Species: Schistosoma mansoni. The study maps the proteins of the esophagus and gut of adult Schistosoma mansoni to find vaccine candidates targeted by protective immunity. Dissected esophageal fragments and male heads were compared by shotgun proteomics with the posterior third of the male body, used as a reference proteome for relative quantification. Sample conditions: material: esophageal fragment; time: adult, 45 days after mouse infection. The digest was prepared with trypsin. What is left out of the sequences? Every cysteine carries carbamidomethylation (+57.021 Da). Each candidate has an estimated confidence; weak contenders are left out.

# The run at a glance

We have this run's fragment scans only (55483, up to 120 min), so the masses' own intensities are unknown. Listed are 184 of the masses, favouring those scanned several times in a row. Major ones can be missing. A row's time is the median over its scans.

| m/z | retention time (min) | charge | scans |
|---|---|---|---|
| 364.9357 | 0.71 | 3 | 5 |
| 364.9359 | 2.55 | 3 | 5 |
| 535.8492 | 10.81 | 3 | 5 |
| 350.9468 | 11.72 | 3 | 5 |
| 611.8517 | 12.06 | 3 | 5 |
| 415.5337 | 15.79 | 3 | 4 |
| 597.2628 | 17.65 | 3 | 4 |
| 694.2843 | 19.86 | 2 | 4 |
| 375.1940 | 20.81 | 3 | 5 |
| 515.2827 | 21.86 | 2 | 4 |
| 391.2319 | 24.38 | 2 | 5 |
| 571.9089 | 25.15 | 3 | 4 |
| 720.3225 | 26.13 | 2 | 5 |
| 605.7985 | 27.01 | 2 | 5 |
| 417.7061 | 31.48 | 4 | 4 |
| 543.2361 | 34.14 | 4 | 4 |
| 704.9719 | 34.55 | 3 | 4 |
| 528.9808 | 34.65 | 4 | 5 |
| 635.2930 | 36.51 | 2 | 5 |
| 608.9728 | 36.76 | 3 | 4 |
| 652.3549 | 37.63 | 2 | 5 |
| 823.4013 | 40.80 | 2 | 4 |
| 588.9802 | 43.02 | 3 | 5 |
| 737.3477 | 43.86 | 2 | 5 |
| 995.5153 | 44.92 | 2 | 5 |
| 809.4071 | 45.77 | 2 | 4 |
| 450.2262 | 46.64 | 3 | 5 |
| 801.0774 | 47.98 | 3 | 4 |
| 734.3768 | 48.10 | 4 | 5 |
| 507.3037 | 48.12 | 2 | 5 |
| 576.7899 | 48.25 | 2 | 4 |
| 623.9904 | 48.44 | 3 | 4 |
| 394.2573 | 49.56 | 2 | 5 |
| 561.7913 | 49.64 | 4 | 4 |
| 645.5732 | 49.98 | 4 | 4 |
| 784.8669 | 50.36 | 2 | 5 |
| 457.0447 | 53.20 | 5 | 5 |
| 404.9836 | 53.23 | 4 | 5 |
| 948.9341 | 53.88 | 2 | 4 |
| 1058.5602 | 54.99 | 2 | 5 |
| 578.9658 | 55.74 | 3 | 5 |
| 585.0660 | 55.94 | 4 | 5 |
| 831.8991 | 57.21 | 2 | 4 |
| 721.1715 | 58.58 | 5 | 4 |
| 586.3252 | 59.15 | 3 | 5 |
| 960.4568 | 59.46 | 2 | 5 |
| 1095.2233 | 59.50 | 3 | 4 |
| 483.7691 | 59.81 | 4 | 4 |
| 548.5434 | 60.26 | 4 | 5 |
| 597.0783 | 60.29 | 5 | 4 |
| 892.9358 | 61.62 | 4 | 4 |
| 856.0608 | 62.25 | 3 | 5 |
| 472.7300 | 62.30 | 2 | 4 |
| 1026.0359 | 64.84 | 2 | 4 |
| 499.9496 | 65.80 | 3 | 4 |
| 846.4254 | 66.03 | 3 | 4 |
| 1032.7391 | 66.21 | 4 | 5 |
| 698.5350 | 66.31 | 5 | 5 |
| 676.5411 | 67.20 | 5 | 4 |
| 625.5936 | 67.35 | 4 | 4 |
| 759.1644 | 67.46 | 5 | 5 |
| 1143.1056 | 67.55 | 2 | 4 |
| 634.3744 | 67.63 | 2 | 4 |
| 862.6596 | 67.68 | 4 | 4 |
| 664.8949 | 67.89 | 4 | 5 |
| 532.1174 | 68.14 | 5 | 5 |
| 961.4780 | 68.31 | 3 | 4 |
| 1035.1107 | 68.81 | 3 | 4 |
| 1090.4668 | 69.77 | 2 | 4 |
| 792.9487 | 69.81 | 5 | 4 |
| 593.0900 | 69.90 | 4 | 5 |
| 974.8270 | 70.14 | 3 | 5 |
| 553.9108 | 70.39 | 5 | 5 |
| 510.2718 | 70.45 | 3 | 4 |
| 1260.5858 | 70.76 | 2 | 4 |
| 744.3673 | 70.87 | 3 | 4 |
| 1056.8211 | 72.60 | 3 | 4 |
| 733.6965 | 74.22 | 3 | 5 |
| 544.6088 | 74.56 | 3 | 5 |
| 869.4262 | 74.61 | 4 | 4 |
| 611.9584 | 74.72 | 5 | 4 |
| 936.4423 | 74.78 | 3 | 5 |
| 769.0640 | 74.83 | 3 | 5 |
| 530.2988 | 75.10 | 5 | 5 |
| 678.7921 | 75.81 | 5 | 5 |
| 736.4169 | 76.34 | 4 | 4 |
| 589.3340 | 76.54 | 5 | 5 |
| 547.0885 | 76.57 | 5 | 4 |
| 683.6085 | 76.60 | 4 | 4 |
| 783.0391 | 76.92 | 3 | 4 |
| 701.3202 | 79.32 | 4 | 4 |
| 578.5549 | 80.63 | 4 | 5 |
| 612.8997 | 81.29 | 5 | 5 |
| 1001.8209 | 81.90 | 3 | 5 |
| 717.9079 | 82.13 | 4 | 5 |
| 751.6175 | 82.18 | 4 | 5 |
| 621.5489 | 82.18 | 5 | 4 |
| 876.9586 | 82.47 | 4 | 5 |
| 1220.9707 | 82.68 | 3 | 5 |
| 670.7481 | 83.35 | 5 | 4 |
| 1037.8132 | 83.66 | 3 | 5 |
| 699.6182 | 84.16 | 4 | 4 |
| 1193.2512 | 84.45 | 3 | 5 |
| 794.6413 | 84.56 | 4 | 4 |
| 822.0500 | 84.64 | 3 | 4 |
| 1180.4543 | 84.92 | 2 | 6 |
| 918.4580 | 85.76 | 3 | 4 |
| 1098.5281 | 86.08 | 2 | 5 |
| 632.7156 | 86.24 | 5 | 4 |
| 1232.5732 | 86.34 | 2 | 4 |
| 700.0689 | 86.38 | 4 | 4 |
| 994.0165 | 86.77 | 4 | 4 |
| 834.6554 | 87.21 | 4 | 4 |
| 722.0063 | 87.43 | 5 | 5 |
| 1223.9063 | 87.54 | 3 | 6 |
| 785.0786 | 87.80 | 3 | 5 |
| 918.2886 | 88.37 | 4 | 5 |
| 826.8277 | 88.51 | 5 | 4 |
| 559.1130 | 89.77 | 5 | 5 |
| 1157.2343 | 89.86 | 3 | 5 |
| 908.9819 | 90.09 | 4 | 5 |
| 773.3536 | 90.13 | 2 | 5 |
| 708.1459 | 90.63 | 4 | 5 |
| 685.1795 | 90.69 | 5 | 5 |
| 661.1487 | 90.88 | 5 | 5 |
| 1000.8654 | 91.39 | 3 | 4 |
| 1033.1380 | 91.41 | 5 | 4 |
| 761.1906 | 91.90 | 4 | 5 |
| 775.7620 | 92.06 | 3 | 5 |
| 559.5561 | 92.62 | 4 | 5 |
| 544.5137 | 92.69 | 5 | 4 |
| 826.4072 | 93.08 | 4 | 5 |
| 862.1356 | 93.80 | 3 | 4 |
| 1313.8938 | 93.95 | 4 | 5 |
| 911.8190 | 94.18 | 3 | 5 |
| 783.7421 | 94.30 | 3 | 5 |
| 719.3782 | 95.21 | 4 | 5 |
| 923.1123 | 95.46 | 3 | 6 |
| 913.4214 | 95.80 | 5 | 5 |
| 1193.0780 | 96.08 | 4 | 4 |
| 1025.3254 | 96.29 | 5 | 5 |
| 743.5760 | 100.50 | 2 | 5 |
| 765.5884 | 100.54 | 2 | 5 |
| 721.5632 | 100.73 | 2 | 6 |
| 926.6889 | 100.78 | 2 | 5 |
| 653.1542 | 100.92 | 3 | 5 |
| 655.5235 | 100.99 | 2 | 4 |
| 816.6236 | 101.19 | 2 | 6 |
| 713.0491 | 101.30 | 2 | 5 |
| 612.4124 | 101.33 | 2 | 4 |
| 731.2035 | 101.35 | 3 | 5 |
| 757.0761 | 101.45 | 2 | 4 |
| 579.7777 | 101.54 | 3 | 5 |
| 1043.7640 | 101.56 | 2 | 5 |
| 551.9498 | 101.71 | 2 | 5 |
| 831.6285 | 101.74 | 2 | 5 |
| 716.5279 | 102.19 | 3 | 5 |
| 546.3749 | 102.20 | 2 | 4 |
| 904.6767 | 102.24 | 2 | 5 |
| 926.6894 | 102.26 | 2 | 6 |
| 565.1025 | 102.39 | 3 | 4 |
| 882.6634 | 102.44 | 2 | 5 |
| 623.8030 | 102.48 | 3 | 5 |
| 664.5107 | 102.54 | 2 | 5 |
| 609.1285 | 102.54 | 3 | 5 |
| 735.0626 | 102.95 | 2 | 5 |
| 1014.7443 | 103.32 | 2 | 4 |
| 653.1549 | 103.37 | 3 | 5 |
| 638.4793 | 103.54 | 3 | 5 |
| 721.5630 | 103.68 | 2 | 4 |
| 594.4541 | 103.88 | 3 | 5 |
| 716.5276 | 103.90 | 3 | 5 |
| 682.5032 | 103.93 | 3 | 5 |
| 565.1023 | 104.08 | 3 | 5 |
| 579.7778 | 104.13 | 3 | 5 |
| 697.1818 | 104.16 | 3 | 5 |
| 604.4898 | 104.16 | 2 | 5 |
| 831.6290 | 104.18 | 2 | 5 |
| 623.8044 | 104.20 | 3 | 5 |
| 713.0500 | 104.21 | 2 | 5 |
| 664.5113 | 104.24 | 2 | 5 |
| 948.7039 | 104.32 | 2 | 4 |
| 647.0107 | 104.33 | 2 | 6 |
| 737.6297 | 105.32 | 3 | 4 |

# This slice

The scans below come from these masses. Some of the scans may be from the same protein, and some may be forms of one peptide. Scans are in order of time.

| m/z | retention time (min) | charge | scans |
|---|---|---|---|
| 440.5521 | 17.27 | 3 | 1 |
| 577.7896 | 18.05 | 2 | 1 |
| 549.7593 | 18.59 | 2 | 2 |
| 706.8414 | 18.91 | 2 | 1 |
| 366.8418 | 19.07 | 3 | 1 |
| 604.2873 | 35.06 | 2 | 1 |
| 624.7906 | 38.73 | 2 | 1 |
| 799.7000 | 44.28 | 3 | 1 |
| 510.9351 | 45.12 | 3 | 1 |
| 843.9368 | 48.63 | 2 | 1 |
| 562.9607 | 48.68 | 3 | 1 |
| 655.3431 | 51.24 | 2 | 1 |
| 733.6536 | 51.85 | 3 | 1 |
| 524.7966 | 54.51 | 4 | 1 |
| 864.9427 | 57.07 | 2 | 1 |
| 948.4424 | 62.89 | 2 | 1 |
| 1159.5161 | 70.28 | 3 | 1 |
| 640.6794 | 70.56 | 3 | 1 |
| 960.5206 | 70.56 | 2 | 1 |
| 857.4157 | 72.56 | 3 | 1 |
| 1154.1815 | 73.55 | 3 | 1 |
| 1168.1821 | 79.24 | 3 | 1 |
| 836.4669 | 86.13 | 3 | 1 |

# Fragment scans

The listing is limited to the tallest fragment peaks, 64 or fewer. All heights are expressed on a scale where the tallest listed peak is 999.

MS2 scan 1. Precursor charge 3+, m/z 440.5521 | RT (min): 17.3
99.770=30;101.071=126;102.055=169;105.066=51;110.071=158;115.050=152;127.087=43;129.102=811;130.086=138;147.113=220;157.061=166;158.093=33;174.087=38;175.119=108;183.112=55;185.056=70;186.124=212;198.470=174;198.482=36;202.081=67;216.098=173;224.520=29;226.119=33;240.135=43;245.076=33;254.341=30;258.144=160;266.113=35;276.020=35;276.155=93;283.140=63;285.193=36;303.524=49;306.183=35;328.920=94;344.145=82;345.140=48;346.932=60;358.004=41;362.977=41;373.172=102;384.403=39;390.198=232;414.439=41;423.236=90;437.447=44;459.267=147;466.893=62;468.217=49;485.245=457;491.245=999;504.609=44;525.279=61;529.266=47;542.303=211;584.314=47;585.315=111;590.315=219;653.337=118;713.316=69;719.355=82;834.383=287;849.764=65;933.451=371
Likeliest peptide: SNGKVDEVTNEK, 0.99
From: ATP-diphosphohydrolase 1 (ATPDase1, Q7YTA4)
Assigned peaks:
imm E 102.055
y1-H2O 129.102
y1-NH3 130.086
y1 147.113
a2 174.087
b2-NH3 185.056
b2 202.081
y2-H2O 258.144
y2 276.155
GKV internal 285.193
VDE internal 344.145
TNE internal 345.140
y3-NH3 373.172
y3 390.198
y4 491.245
y5 590.315
b7-NH3 713.316
y6 719.355
y7 834.383
y8 933.451

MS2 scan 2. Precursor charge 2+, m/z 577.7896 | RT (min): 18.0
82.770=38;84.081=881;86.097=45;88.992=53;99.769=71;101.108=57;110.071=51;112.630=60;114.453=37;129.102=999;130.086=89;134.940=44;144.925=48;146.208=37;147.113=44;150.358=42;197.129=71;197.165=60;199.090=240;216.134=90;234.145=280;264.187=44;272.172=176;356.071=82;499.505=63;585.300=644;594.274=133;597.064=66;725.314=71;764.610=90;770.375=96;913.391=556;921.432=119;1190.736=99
Likeliest peptide: KLSTMASSDSK, 0.99
From: Mitochondrial import inner membrane translocase subunit (G4V5G1)
Assigned peaks:
imm K-NH3 84.081
imm L/I 86.097
a1 101.108
y1-H2O 129.102
y1-NH3 130.086
y1 147.113
y2-H2O 216.134
y2 234.145
y6 594.274
y7 725.314
y9 913.391
b9 921.432

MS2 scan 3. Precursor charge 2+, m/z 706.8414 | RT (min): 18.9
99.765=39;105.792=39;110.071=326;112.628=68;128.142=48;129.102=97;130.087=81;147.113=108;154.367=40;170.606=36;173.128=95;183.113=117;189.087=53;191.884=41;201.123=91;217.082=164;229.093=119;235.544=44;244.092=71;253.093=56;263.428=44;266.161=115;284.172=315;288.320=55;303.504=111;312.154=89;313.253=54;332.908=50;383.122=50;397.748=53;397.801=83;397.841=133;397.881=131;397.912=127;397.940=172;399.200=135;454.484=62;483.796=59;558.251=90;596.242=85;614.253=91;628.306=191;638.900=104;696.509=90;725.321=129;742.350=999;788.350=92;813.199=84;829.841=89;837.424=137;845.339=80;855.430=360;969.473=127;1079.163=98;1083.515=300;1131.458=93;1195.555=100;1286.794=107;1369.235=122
Likeliest peptide: ISENNINTQDHK, 0.99
From: Centrosomal protein of 162 kDa (A0A3Q0KD41)
Assigned peaks:
imm H 110.071
y1-H2O 129.102
y1-NH3 130.087
y1 147.113
a2 173.128
b2-H2O 183.113
SE-CO internal 189.087
b2 201.123
SE internal 217.082
NN internal 229.093
EN internal 244.092
DH internal 253.093
y2-H2O 266.161
y2 284.172
b3-H2O 312.154
y3 399.200
b5 558.251
y5 628.306
y6-NH3 725.321
y6 742.350
y7-H2O 837.424
y7 855.430
y8 969.473
y9 1083.515

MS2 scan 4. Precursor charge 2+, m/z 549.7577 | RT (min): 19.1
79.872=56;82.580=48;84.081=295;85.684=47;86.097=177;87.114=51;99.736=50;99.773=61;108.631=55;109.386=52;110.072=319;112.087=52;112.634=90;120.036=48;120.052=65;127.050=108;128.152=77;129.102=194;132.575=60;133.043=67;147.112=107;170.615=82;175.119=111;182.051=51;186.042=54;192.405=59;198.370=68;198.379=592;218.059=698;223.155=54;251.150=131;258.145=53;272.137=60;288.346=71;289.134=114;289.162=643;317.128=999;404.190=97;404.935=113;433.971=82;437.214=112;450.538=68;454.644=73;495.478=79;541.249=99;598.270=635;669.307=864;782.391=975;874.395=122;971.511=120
Likeliest peptide: CGVLAGHDNR, 0.99
From: a variant or close relative of Guanine nucleotide-binding protein subunit beta (A0A3Q0KC86)
Assigned peaks:
imm L/I 86.097
imm H 110.072
imm R-NH3 112.087
a1 133.043
y1 175.119
b2 218.059
y2-NH3 272.137
a3 289.134
y2 289.162
b3 317.128
y3 404.190
y4 541.249
y5 598.270
y6 669.307
y7 782.391

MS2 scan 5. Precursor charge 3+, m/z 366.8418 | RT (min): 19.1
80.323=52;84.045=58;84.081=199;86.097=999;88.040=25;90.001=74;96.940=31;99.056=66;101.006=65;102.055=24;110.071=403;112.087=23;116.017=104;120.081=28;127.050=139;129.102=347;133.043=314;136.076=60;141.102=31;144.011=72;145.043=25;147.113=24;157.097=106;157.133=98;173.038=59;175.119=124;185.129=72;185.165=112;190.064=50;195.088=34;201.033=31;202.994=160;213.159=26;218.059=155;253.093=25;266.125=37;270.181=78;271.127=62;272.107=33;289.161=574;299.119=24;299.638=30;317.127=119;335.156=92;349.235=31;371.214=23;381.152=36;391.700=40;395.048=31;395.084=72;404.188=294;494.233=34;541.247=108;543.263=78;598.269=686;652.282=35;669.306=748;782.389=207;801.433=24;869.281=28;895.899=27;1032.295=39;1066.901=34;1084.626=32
Same neutral mass as scan 4, in a different charge state and at about the same time. Recurring here: scan 4's b3, y1, y2, y3, y4, y5, y6 and y7.
Likeliest peptide: CGVLAGHDNR, 0.99
From: a variant or close relative of Guanine nucleotide-binding protein subunit beta (A0A3Q0KC86)
Assigned peaks:
imm L/I 86.097
imm D 88.040
imm H 110.071
imm R-NH3 112.087
GV-CO internal 129.102
a1 133.043
GV internal 157.097
LA-CO internal 157.133
y1 175.119
LA internal 185.129
VL-CO internal 185.165
a2 190.064
GH internal 195.088
VL internal 213.159
b2 218.059
HD internal 253.093
AGH internal 266.125
GVL internal 270.181
y4(2+) 271.127
y2 289.161
b3-H2O 299.119
y5(2+) 299.638
b3 317.127
y6(2+) 335.156
AGHD internal 381.152
y7(2+) 391.700
y3 404.188
y4 541.247
y5 598.269
y6-NH3 652.282
y6 669.306
y7 782.389

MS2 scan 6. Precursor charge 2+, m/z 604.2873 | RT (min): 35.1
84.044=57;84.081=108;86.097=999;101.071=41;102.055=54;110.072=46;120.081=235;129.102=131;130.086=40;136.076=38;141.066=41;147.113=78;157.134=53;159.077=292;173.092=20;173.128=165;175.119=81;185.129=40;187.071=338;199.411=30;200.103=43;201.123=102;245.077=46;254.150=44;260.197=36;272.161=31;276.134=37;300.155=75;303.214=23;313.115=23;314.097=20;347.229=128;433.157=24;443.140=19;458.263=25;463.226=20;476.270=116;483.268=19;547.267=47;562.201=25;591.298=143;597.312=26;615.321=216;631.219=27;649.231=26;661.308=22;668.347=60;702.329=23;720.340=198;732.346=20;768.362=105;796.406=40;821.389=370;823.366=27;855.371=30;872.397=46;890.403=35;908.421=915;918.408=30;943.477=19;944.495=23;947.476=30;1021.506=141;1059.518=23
Likeliest peptide: DALSTEDESLK, 0.99
From: Centrosomal protein of 162 kDa (A0A3Q0KD41)
Assigned peaks:
imm E-H2O 84.044
imm K-NH3 84.081
imm L/I 86.097
imm E 102.055
y1-H2O 129.102
y1-NH3 130.086
y1 147.113
AL-CO internal 157.134
a2 159.077
LS-CO internal 173.128
AL internal 185.129
b2 187.071
LS internal 201.123
ED internal 245.077
y2 260.197
a3 272.161
b3 300.155
y3 347.229
STED internal 433.157
y4-H2O 458.263
y4 476.270
y5 591.298
y6-H2O 702.329
y6 720.340
y7 821.389
y8-H2O 890.403
y8 908.421
y9 1021.506

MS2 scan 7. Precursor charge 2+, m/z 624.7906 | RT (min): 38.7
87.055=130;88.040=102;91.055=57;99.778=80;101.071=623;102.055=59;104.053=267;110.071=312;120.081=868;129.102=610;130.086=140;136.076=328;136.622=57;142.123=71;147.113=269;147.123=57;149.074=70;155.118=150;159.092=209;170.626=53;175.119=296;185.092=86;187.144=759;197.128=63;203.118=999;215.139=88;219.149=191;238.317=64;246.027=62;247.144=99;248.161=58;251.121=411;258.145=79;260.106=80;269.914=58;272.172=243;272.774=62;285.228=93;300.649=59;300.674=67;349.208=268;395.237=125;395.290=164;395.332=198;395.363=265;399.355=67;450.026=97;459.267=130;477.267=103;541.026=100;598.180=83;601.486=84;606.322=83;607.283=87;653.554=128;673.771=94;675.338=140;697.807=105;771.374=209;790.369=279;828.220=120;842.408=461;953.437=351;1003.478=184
Likeliest peptide: FMQAYMQTTK, 0.99
From: Mitochondrial import inner membrane translocase subunit (G4V5G1)
Assigned peaks:
imm Q 101.071
imm M 104.053
imm F 120.081
y1-H2O 129.102
y1-NH3 130.086
imm Y 136.076
y1 147.113
y2 248.161
a2 251.121
y3 349.208
y4 477.267
y6 771.374
y7 842.408
y8-NH3 953.437

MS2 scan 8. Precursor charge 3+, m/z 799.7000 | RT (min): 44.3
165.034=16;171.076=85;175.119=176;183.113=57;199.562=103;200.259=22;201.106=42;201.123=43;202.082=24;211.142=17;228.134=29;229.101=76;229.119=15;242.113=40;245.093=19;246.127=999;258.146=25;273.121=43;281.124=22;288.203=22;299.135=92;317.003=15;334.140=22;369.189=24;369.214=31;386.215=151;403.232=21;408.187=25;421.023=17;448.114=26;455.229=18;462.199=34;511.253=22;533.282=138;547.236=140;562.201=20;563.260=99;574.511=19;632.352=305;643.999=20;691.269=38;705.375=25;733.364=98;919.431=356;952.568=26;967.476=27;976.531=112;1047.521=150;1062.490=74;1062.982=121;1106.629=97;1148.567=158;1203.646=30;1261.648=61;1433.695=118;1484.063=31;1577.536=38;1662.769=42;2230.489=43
Likeliest peptide: CIPSNYNDGDLTKGEAVCLDR, 0.99
From: Mitochondrial import inner membrane translocase subunit (G4V5G1)
Assigned peaks:
y1 175.119
DL-CO internal 201.123
SN internal 202.082
IP internal 211.142
DL internal 229.119
a2 246.127
y2-NH3 273.121
PSN-H2O internal 281.124
PSN internal 299.135
y3 403.232
PSNY internal 462.199
y4 563.260
PSNYND internal 691.269
y6 733.364
y8 919.431
y9 1047.521
y19(2+) 1062.490
y10 1148.567
y11 1261.648
y13 1433.695
y15 1662.769

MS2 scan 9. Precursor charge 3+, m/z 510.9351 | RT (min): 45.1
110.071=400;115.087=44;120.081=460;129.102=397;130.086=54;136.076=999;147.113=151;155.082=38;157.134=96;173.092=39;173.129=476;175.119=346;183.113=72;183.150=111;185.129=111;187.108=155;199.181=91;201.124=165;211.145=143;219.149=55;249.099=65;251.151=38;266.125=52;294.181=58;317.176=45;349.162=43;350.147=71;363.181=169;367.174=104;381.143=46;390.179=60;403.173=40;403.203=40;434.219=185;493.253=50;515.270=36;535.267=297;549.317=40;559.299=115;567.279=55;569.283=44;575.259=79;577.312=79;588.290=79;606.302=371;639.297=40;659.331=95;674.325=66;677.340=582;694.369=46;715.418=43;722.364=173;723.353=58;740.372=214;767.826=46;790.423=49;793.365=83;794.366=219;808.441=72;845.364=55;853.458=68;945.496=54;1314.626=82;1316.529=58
Likeliest peptide: QHTPIYLAATAGMR at M+1, 0.99
From: ATP-diphosphohydrolase 1 (ATPDase1, Q7YTA4)
Assigned peaks:
imm H 110.071
imm Y 136.076
AT-H2O internal 155.082
LA-CO internal 157.134
AT internal 173.092
y1 175.119
PI-CO internal 183.150
LA internal 185.129
PI internal 211.145
b2-NH3 249.099
b2 266.125
b3-H2O 349.162
b3-NH3 350.147
y3 363.181
b3 367.174
y4 434.219
y5 535.267
a5 549.317
b5-H2O 559.299
b5 577.312
y6-H2O 588.290
y6 606.302
y7-H2O 659.331
y7 677.340
b6-H2O 722.364
b6-NH3 723.353
b6 740.372
y8 790.423
b7 853.458

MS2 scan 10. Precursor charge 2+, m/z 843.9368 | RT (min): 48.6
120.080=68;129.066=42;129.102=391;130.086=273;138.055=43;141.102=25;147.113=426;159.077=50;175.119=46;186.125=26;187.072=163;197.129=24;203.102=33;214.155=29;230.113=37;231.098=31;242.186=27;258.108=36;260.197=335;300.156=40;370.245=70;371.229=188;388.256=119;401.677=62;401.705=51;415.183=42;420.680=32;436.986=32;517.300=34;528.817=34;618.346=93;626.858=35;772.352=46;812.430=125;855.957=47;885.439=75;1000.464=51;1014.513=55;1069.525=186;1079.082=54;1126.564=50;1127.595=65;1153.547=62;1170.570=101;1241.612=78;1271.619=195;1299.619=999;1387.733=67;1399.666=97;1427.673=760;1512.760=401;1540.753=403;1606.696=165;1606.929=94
Likeliest peptide: GELDQLRQETEQLK, 0.99
From: a variant or close relative of Guanine nucleotide-binding protein subunit beta (A0A3Q0KC86)
Assigned peaks:
y1-H2O 129.102
y1-NH3 130.086
y1 147.113
a2 159.077
b2 187.072
ET-CO internal 203.102
QE-CO internal 230.113
ET internal 231.098
y2-H2O 242.186
QE internal 258.108
y2 260.197
b3 300.156
y3-H2O 370.245
y3-NH3 371.229
y3 388.256
b4 415.183
y4 517.300
y5 618.346
b7 812.430
y8-NH3 1014.513
b9 1069.525
y9-NH3 1127.595
b10-NH3 1153.547
b10 1170.570
a11 1271.619
b11 1299.619
y11 1387.733
b12 1427.673
a13 1512.760
b13 1540.753

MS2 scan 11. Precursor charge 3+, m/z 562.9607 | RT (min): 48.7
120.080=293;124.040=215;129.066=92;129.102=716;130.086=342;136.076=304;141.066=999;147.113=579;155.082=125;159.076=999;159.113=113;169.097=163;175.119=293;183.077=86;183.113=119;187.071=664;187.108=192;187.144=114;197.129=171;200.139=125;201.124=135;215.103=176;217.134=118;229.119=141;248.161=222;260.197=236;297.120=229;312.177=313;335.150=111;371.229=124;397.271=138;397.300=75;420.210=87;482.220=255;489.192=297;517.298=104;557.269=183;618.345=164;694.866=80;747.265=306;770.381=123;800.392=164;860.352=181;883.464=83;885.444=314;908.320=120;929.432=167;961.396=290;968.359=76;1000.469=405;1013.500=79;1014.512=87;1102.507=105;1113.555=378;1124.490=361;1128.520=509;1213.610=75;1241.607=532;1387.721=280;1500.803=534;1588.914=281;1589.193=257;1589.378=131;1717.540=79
The same neutral mass as scan 10, in a different charge state and at about the same time. The peaks in common include scan 10's b2, y1, y2, y4, y5 and y11.
Likeliest peptide: GELDQLRQETEQLK, 0.90
From: a variant or close relative of Guanine nucleotide-binding protein subunit beta (A0A3Q0KC86)
Assigned peaks:
y1-H2O 129.102
y1-NH3 130.086
y1 147.113
a2 159.076
b2 187.071
y2 260.197
y3-NH3 371.229
y4 517.298
y5 618.345
y8-NH3 1014.512
y11 1387.721
y12 1500.803
Looks chimeric with: VDTGALDKYNPFEATAHGDTK (4+, m/z 563.27): b2 215.103, y2 248.161, y4 420.210, y5 557.269, y8 800.392, y9 929.432

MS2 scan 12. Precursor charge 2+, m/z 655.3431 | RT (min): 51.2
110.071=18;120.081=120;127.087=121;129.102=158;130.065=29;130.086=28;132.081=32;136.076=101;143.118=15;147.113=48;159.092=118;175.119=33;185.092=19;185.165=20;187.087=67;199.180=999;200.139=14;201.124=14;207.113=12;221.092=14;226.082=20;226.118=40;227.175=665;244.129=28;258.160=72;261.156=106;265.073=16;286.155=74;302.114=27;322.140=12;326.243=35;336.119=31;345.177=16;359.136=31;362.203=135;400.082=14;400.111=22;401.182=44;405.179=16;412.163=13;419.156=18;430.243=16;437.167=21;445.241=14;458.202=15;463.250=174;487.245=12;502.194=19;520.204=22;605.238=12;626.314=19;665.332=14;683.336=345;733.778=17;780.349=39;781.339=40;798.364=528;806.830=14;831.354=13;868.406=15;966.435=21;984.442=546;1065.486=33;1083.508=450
Likeliest peptide: LIVWDGYTTNK, 0.99
From: Guanine nucleotide-binding protein subunit beta (A0A3Q0KC86)
Assigned peaks:
y1-H2O 129.102
y1-NH3 130.086
imm Y 136.076
y1 147.113
imm W 159.092
a2 199.180
GY internal 221.092
b2 227.175
y2-NH3 244.129
VW-CO internal 258.160
y2 261.156
VW internal 286.155
WD internal 302.114
GYT internal 322.140
b3 326.243
DGY internal 336.119
y3-NH3 345.177
WDG internal 359.136
y3 362.203
VWD internal 401.182
DGYT internal 437.167
y4-H2O 445.241
VWDG internal 458.202
y4 463.250
y5 626.314
y6 683.336
y7-H2O 780.349
y7-NH3 781.339
y7 798.364
y8-H2O 966.435
y8 984.442
y9 1083.508

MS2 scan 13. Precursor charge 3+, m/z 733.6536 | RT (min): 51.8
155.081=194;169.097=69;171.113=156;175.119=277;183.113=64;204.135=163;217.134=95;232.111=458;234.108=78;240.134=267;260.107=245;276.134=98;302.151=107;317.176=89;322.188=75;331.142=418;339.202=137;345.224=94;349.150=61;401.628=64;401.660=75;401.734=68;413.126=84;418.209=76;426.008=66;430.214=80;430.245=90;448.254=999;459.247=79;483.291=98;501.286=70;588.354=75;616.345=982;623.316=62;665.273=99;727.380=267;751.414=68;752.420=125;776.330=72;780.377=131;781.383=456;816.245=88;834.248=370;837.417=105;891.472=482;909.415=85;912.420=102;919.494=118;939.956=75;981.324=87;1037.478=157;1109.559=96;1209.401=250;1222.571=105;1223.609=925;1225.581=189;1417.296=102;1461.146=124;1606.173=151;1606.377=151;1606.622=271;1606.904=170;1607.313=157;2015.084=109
Likeliest peptide: CDHSSCSFNNVFQPAPFGK, 0.90
From: ATP-diphosphohydrolase 1 (ATPDase1, Q7YTA4)
Assigned peaks:
y2 204.135
PFG internal 302.151
SFN internal 349.150
b3 413.126
y4-H2O 430.245
y4 448.254
y6 616.345
y7-NH3 727.380
b7-H2O 816.245
b7 834.248
y8 891.472
b8 981.324
b10 1209.401
Looks chimeric with: GICVVPGSGFGQQEGTYHFR (3+, m/z 732.68): b2 171.113, y1 175.119, y2 322.188, b3 331.142, b4 430.214, y3 459.247, y6 780.377, y7 909.415, y8 1037.478

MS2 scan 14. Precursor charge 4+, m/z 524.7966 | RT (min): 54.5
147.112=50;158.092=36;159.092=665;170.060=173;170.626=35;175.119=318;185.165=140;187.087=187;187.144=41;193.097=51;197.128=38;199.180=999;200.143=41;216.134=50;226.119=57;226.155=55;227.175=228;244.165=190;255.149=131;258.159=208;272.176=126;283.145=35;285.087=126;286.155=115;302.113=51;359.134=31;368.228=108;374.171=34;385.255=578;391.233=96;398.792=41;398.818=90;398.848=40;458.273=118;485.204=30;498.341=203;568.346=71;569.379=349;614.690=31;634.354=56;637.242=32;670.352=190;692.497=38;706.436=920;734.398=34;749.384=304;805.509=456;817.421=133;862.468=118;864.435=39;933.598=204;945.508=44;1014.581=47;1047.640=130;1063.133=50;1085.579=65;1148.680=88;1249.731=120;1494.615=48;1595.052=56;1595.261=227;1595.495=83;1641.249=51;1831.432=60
Relative to scan 12, this peptide measures about 786.49 Da heavier. Recurring here: that scan's b2. Moved by the same mass: that scan's y1 to 933.598 (y8 here), y2 to 1047.640 (y9 here), y3 to 1148.680 (y10 here), y4 to 1249.731 (y11 here).
Likeliest peptide: LIVWDGYTTNKVHAIPLR, 0.99
From: Guanine nucleotide-binding protein subunit beta (A0A3Q0KC86)
Assigned peaks:
y1-NH3 158.092
imm W 159.092
y1 175.119
a2 199.180
b2 227.175
VW-CO internal 258.159
VW internal 286.155
WD internal 302.113
WDG internal 359.134
y3-NH3 368.228
y3 385.255
y4 498.341
y5 569.379
y6 706.436
y7 805.509
y8 933.598
y9 1047.640
y10 1148.680
y11 1249.731

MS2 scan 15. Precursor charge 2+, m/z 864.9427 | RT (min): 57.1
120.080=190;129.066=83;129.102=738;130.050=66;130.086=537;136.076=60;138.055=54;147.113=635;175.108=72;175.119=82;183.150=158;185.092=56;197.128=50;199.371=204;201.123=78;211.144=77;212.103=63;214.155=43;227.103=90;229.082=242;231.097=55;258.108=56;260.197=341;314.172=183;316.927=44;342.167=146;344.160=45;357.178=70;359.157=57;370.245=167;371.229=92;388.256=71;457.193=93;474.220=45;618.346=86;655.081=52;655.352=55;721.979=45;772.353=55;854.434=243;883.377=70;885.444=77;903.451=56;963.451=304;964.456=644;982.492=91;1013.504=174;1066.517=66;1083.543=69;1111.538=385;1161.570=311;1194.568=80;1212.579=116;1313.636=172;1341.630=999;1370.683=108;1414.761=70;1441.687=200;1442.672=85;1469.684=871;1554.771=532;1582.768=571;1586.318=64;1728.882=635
Relative to scan 11, the neutral mass is about 42.01 Da heavier. The peaks in common include that scan's y1, y2 and y5. Moved by the same mass: that scan's b2 to 229.082.
Likeliest peptide: [+42.0106]-GELDQLRQETEQLK, 0.99
From: a variant or close relative of Guanine nucleotide-binding protein subunit beta (A0A3Q0KC86)
Assigned peaks:
y1-H2O 129.102
y1-NH3 130.086
y1 147.113
b2 229.082
ET internal 231.097
QE internal 258.108
y2 260.197
a3 314.172
b3 342.167
LDQ internal 357.178
QET internal 359.157
y3-H2O 370.245
y3-NH3 371.229
y3 388.256
b4 457.193
y5 618.346
b7 854.434
b8 982.492
a9 1083.543
b9 1111.538
b10-H2O 1194.568
b10 1212.579
a11 1313.636
b11 1341.630
y11-NH3 1370.683
a12 1441.687
b12 1469.684
a13 1554.771
b13 1582.768
precursor 1728.882

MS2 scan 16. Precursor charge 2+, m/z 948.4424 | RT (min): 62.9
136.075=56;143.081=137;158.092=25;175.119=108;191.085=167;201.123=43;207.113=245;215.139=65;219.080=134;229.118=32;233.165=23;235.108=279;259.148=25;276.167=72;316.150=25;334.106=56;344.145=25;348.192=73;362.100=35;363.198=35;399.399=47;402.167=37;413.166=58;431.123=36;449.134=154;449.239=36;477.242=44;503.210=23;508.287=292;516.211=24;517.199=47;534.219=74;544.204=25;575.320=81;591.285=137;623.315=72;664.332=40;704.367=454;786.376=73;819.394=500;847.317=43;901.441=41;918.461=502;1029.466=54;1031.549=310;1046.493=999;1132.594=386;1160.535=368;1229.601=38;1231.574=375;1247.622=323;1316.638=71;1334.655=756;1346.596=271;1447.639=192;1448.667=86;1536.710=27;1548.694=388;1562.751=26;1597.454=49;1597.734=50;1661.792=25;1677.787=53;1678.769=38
Likeliest peptide: SMDDLSDTLVDLNNSTR, 0.90
From: Centrosomal protein of 162 kDa (A0A3Q0KD41)
Assigned peaks:
y1-NH3 158.092
y1 175.119
a2 191.085
LS internal 201.123
TL internal 215.139
b2 219.080
DL internal 229.118
y2 276.167
DLS internal 316.150
b3 334.106
DDL internal 344.145
MDD internal 362.100
y3 363.198
b4-H2O 431.123
b4 449.134
y4 477.242
b5-H2O 544.204
y5 591.285
y6 704.367
y7 819.394
b8-H2O 847.317
y8-NH3 901.441
y8 918.461
y9 1031.549
y10 1132.594
y11-H2O 1229.601
y11 1247.622
y12-H2O 1316.638
y12 1334.655
y14 1562.751
y15 1677.787

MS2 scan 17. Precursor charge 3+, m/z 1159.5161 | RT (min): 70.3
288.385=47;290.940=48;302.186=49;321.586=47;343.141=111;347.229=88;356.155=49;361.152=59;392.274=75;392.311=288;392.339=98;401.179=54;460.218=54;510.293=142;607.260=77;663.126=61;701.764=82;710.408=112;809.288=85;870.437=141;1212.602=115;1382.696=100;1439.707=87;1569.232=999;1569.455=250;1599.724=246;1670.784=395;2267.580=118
Likeliest peptide: SSWVM[+15.9949]TCAYSPSGNYVACGGLDNICSIYSLK, 0.90
From: a variant or close relative of Guanine nucleotide-binding protein subunit beta (A0A3Q0KC86)
Assigned peaks:
b3-H2O 343.141
y3 347.229
PSGN internal 356.155
b3 361.152
b4 460.218
y4 510.293
b5 607.260
y6 710.408
y7 870.437
y10 1212.602
y12 1382.696
y13 1439.707
y14 1599.724
y15 1670.784

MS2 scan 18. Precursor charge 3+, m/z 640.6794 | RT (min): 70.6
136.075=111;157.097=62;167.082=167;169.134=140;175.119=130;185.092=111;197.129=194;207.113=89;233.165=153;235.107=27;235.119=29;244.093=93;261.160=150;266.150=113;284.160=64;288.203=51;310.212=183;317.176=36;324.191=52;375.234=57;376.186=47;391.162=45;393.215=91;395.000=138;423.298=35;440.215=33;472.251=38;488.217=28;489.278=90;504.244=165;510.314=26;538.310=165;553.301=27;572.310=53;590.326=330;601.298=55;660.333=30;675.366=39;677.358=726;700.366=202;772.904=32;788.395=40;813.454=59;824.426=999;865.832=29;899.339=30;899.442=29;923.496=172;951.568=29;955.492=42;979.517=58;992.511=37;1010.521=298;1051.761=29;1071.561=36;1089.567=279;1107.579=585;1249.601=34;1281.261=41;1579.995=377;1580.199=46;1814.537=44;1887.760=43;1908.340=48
Likeliest peptide: IFDQPVLPSVFSTNSLR, 0.99
From: Centrosomal protein of 162 kDa (A0A3Q0KD41)
Assigned peaks:
PS-CO internal 157.097
PS-H2O internal 167.082
PV-CO internal 169.134
y1 175.119
PS internal 185.092
PV internal 197.129
FS-CO internal 207.113
a2 233.165
FS internal 235.107
DQ internal 244.093
b2 261.160
PSV-H2O internal 266.150
PSV internal 284.160
y2 288.203
PVL internal 310.212
y3 375.234
b3 376.186
FDQ internal 391.162
DQPV internal 440.215
y4-NH3 472.251
FDQP internal 488.217
y4 489.278
b4 504.244
y5-H2O 572.310
y5 590.326
b5 601.298
y6-NH3 660.333
y6 677.358
b6 700.366
b7 813.454
y7 824.426
y8 923.496
b9-H2O 979.517
y9-H2O 992.511
y9 1010.521
y10-H2O 1089.567
y10 1107.579

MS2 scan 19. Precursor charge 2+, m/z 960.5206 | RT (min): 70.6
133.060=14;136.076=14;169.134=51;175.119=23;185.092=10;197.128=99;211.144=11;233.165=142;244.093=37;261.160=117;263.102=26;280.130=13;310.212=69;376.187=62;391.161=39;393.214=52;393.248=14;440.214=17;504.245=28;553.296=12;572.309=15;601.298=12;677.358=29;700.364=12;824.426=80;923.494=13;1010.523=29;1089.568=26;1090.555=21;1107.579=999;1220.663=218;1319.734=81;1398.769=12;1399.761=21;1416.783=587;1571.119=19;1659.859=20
Same neutral mass as scan 18, at another charge and at about the same time. The peaks in common include scan 18's b5, b6, y1, y6, y7, y8, y9 and y10.
Likeliest peptide: IFDQPVLPSVFSTNSLR, 0.90
From: Centrosomal protein of 162 kDa (A0A3Q0KD41)
Assigned peaks:
PV-CO internal 169.134
y1 175.119
PS internal 185.092
PV internal 197.128
LP internal 211.144
a2 233.165
DQ internal 244.093
b2 261.160
FD internal 263.102
PVL internal 310.212
b3 376.187
FDQ internal 391.161
DQPV internal 440.214
b4 504.245
y5-H2O 572.309
b5 601.298
y6 677.358
b6 700.364
y7 824.426
y8 923.494
y9 1010.523
y10-H2O 1089.568
y10-NH3 1090.555
y10 1107.579
y11 1220.663
y12 1319.734
y13-H2O 1398.769
y13-NH3 1399.761
y13 1416.783
y15 1659.859

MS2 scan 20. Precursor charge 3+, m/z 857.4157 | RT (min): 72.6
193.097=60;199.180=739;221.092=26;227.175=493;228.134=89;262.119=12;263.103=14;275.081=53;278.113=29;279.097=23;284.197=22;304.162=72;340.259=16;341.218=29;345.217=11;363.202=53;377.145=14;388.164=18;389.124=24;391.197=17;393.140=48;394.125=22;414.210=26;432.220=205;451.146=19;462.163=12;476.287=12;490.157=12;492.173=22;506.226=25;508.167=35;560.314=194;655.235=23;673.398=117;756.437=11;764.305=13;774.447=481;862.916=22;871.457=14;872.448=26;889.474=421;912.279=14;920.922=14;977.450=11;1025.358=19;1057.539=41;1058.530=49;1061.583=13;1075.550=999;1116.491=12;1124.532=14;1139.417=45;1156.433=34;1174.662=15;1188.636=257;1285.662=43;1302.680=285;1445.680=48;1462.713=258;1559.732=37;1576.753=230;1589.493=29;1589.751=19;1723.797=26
Likeliest peptide: LLLGGYDDFNCNIWDTLKQER, 0.99
From: Guanine nucleotide-binding protein subunit beta (A0A3Q0KC86)
Assigned peaks:
GY-CO internal 193.097
a2 199.180
GY internal 221.092
b2 227.175
NI internal 228.134
FN internal 262.119
DF internal 263.103
NC internal 275.081
GGY internal 278.113
YD internal 279.097
LLG internal 284.197
y2 304.162
b3 340.259
LLGG internal 341.218
DFN internal 377.145
CNI internal 388.164
NCN internal 389.124
LGGY internal 391.197
GGYD internal 393.140
YDD internal 394.125
y3-H2O 414.210
y3 432.220
GYDD internal 451.146
DDFN internal 492.173
y4 560.314
y5 673.398
y6-H2O 756.437
y6 774.447
y7-H2O 871.457
y7-NH3 872.448
y7 889.474
y15(2+) 977.450
y8-H2O 1057.539
y8-NH3 1058.530
y8 1075.550
y9 1188.636
y10-NH3 1285.662
y10 1302.680
y11-NH3 1445.680
y11 1462.713
y12-NH3 1559.732
y12 1576.753

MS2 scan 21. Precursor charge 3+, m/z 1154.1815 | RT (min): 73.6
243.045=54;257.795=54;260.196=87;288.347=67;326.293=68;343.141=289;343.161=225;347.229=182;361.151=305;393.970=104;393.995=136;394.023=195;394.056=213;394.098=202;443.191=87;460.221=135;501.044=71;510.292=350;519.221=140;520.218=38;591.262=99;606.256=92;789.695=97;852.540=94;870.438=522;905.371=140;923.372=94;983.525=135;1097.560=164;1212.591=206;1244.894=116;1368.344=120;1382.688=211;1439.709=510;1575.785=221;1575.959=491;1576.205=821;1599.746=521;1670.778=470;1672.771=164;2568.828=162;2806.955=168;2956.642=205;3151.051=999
Relative to scan 17, the neutral mass is about 16.00 Da lighter. Recurring here: that scan's y3, y4, y7, y10, y12, y13, y14 and y15. Moved by the same mass: scan 17's b5 to 591.262.
Likeliest peptide: SSWVMTCAYSPSGNYVACGGLDNICSIYSLK, 0.99
From: a variant or close relative of Guanine nucleotide-binding protein subunit beta (A0A3Q0KC86)
Assigned peaks:
y2 260.196
b3-H2O 343.141
LDN internal 343.161
y3 347.229
b3 361.151
b4 460.221
y4 510.292
PSGNY internal 519.221
b5 591.262
y7 870.438
b8-H2O 905.371
b8 923.372
y8 983.525
y9 1097.560
y10 1212.591
y12 1382.688
y13 1439.709
y14 1599.746
y15 1670.778

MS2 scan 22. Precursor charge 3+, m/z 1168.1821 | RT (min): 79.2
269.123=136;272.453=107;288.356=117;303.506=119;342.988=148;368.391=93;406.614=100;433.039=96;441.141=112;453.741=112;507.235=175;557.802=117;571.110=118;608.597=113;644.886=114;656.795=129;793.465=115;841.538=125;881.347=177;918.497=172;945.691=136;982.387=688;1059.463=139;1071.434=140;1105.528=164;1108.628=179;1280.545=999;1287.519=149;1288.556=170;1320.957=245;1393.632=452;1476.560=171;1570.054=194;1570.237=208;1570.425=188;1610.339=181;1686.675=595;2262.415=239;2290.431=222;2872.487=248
Likeliest peptide: [-17.0265]-QTFPGHESDINAIIYFPNGMSFATGSDDATCR, 0.60
From: a variant or close relative of Guanine nucleotide-binding protein subunit beta (A0A3Q0KC86), if the peptide is right
Assigned peaks:
PNG internal 269.123
y4 507.235
y8 881.347
b9 982.387
b12 1280.545
y12 1287.519
b13 1393.632
y16 1686.675

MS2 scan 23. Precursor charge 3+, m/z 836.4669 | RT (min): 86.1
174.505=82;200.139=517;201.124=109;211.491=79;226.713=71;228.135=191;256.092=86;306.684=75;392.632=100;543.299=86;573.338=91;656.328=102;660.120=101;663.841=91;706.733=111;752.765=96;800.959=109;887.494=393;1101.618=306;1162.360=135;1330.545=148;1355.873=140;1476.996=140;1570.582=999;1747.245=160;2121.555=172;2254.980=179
Likeliest peptide: NLSQLFDFTKLVTISNISLTPR, 0.60
From: ATP-diphosphohydrolase 1 (ATPDase1, Q7YTA4), if the peptide is right
Assigned peaks:
a2 200.139
b2 228.135
y5 573.338
y8 887.494
y10 1101.618

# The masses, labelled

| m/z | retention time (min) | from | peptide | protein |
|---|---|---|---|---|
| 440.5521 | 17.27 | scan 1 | SNGKVDEVTNEK | ATPDase1 |
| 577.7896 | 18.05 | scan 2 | KLSTMASSDSK | Mitochondrial import inner membrane translocase subunit (G4V5G1) |
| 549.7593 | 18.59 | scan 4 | CGVLAGHDNR | a variant or close relative of Guanine nucleotide-binding protein subunit beta (A0A3Q0KC86) |
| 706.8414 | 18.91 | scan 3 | ISENNINTQDHK | Centrosomal protein of 162 kDa (A0A3Q0KD41) |
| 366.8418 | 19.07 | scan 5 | CGVLAGHDNR | a variant or close relative of Guanine nucleotide-binding protein subunit beta (A0A3Q0KC86) |
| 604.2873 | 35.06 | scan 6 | DALSTEDESLK | Centrosomal protein of 162 kDa (A0A3Q0KD41) |
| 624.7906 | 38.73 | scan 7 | FMQAYMQTTK | Mitochondrial import inner membrane translocase subunit (G4V5G1) |
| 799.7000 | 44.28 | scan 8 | CIPSNYNDGDLTKGEAVCLDR | Mitochondrial import inner membrane translocase subunit (G4V5G1) |
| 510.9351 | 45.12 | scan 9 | QHTPIYLAATAGMR at M+1 | ATPDase1 |
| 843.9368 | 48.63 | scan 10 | GELDQLRQETEQLK | a variant or close relative of Guanine nucleotide-binding protein subunit beta (A0A3Q0KC86) |
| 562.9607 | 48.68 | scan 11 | GELDQLRQETEQLK | a variant or close relative of Guanine nucleotide-binding protein subunit beta (A0A3Q0KC86) |
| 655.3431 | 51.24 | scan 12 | LIVWDGYTTNK | Guanine nucleotide-binding protein subunit beta (A0A3Q0KC86) |
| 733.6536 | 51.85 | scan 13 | CDHSSCSFNNVFQPAPFGK | ATPDase1 |
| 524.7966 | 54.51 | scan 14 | LIVWDGYTTNKVHAIPLR | Guanine nucleotide-binding protein subunit beta (A0A3Q0KC86) |
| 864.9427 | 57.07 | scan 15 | [+42.0106]-GELDQLRQETEQLK | a variant or close relative of Guanine nucleotide-binding protein subunit beta (A0A3Q0KC86) |
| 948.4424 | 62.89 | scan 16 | SMDDLSDTLVDLNNSTR | Centrosomal protein of 162 kDa (A0A3Q0KD41) |
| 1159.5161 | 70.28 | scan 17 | SSWVM[+15.9949]TCAYSPSGNYVACGGLDNICSIYSLK | a variant or close relative of Guanine nucleotide-binding protein subunit beta (A0A3Q0KC86) |
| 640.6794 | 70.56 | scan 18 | IFDQPVLPSVFSTNSLR | Centrosomal protein of 162 kDa (A0A3Q0KD41) |
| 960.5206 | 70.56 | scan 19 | IFDQPVLPSVFSTNSLR | Centrosomal protein of 162 kDa (A0A3Q0KD41) |
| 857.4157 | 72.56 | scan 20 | LLLGGYDDFNCNIWDTLKQER | Guanine nucleotide-binding protein subunit beta (A0A3Q0KC86) |
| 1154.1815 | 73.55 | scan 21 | SSWVMTCAYSPSGNYVACGGLDNICSIYSLK | a variant or close relative of Guanine nucleotide-binding protein subunit beta (A0A3Q0KC86) |
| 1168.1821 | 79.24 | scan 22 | [-17.0265]-QTFPGHESDINAIIYFPNGMSFATGSDDATCR (uncertain) | a variant or close relative of Guanine nucleotide-binding protein subunit beta (A0A3Q0KC86), if the peptide is right |
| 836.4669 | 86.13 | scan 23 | NLSQLFDFTKLVTISNISLTPR (uncertain) | ATPDase1, if the peptide is right |

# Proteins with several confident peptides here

- Scans 1, 9 and 13: 3 peptides of ATP-diphosphohydrolase 1 (ATPDase1, Q7YTA4). These scans cover residues 98-109, 145-158 and 370-388 of its 544 residues. Scan 23 may belong here too.
- Scans 2, 7 and 8: 3 peptides of Mitochondrial import inner membrane translocase subunit (G4V5G1). These scans cover residues 36-56 and 61-81 of its 86 residues.
- Scans 3, 6, 16, 18 and 19: 4 peptides of Centrosomal protein of 162 kDa (A0A3Q0KD41). These scans cover residues 528-539, 575-591, 632-642 and 678-694 of its 847 residues.
- Scans 4, 5, 10, 11, 12, 14, 15, 17, 20 and 21: 6 peptides of Guanine nucleotide-binding protein subunit beta (A0A3Q0KC86) or of its close relatives. Scan 22 may belong here too.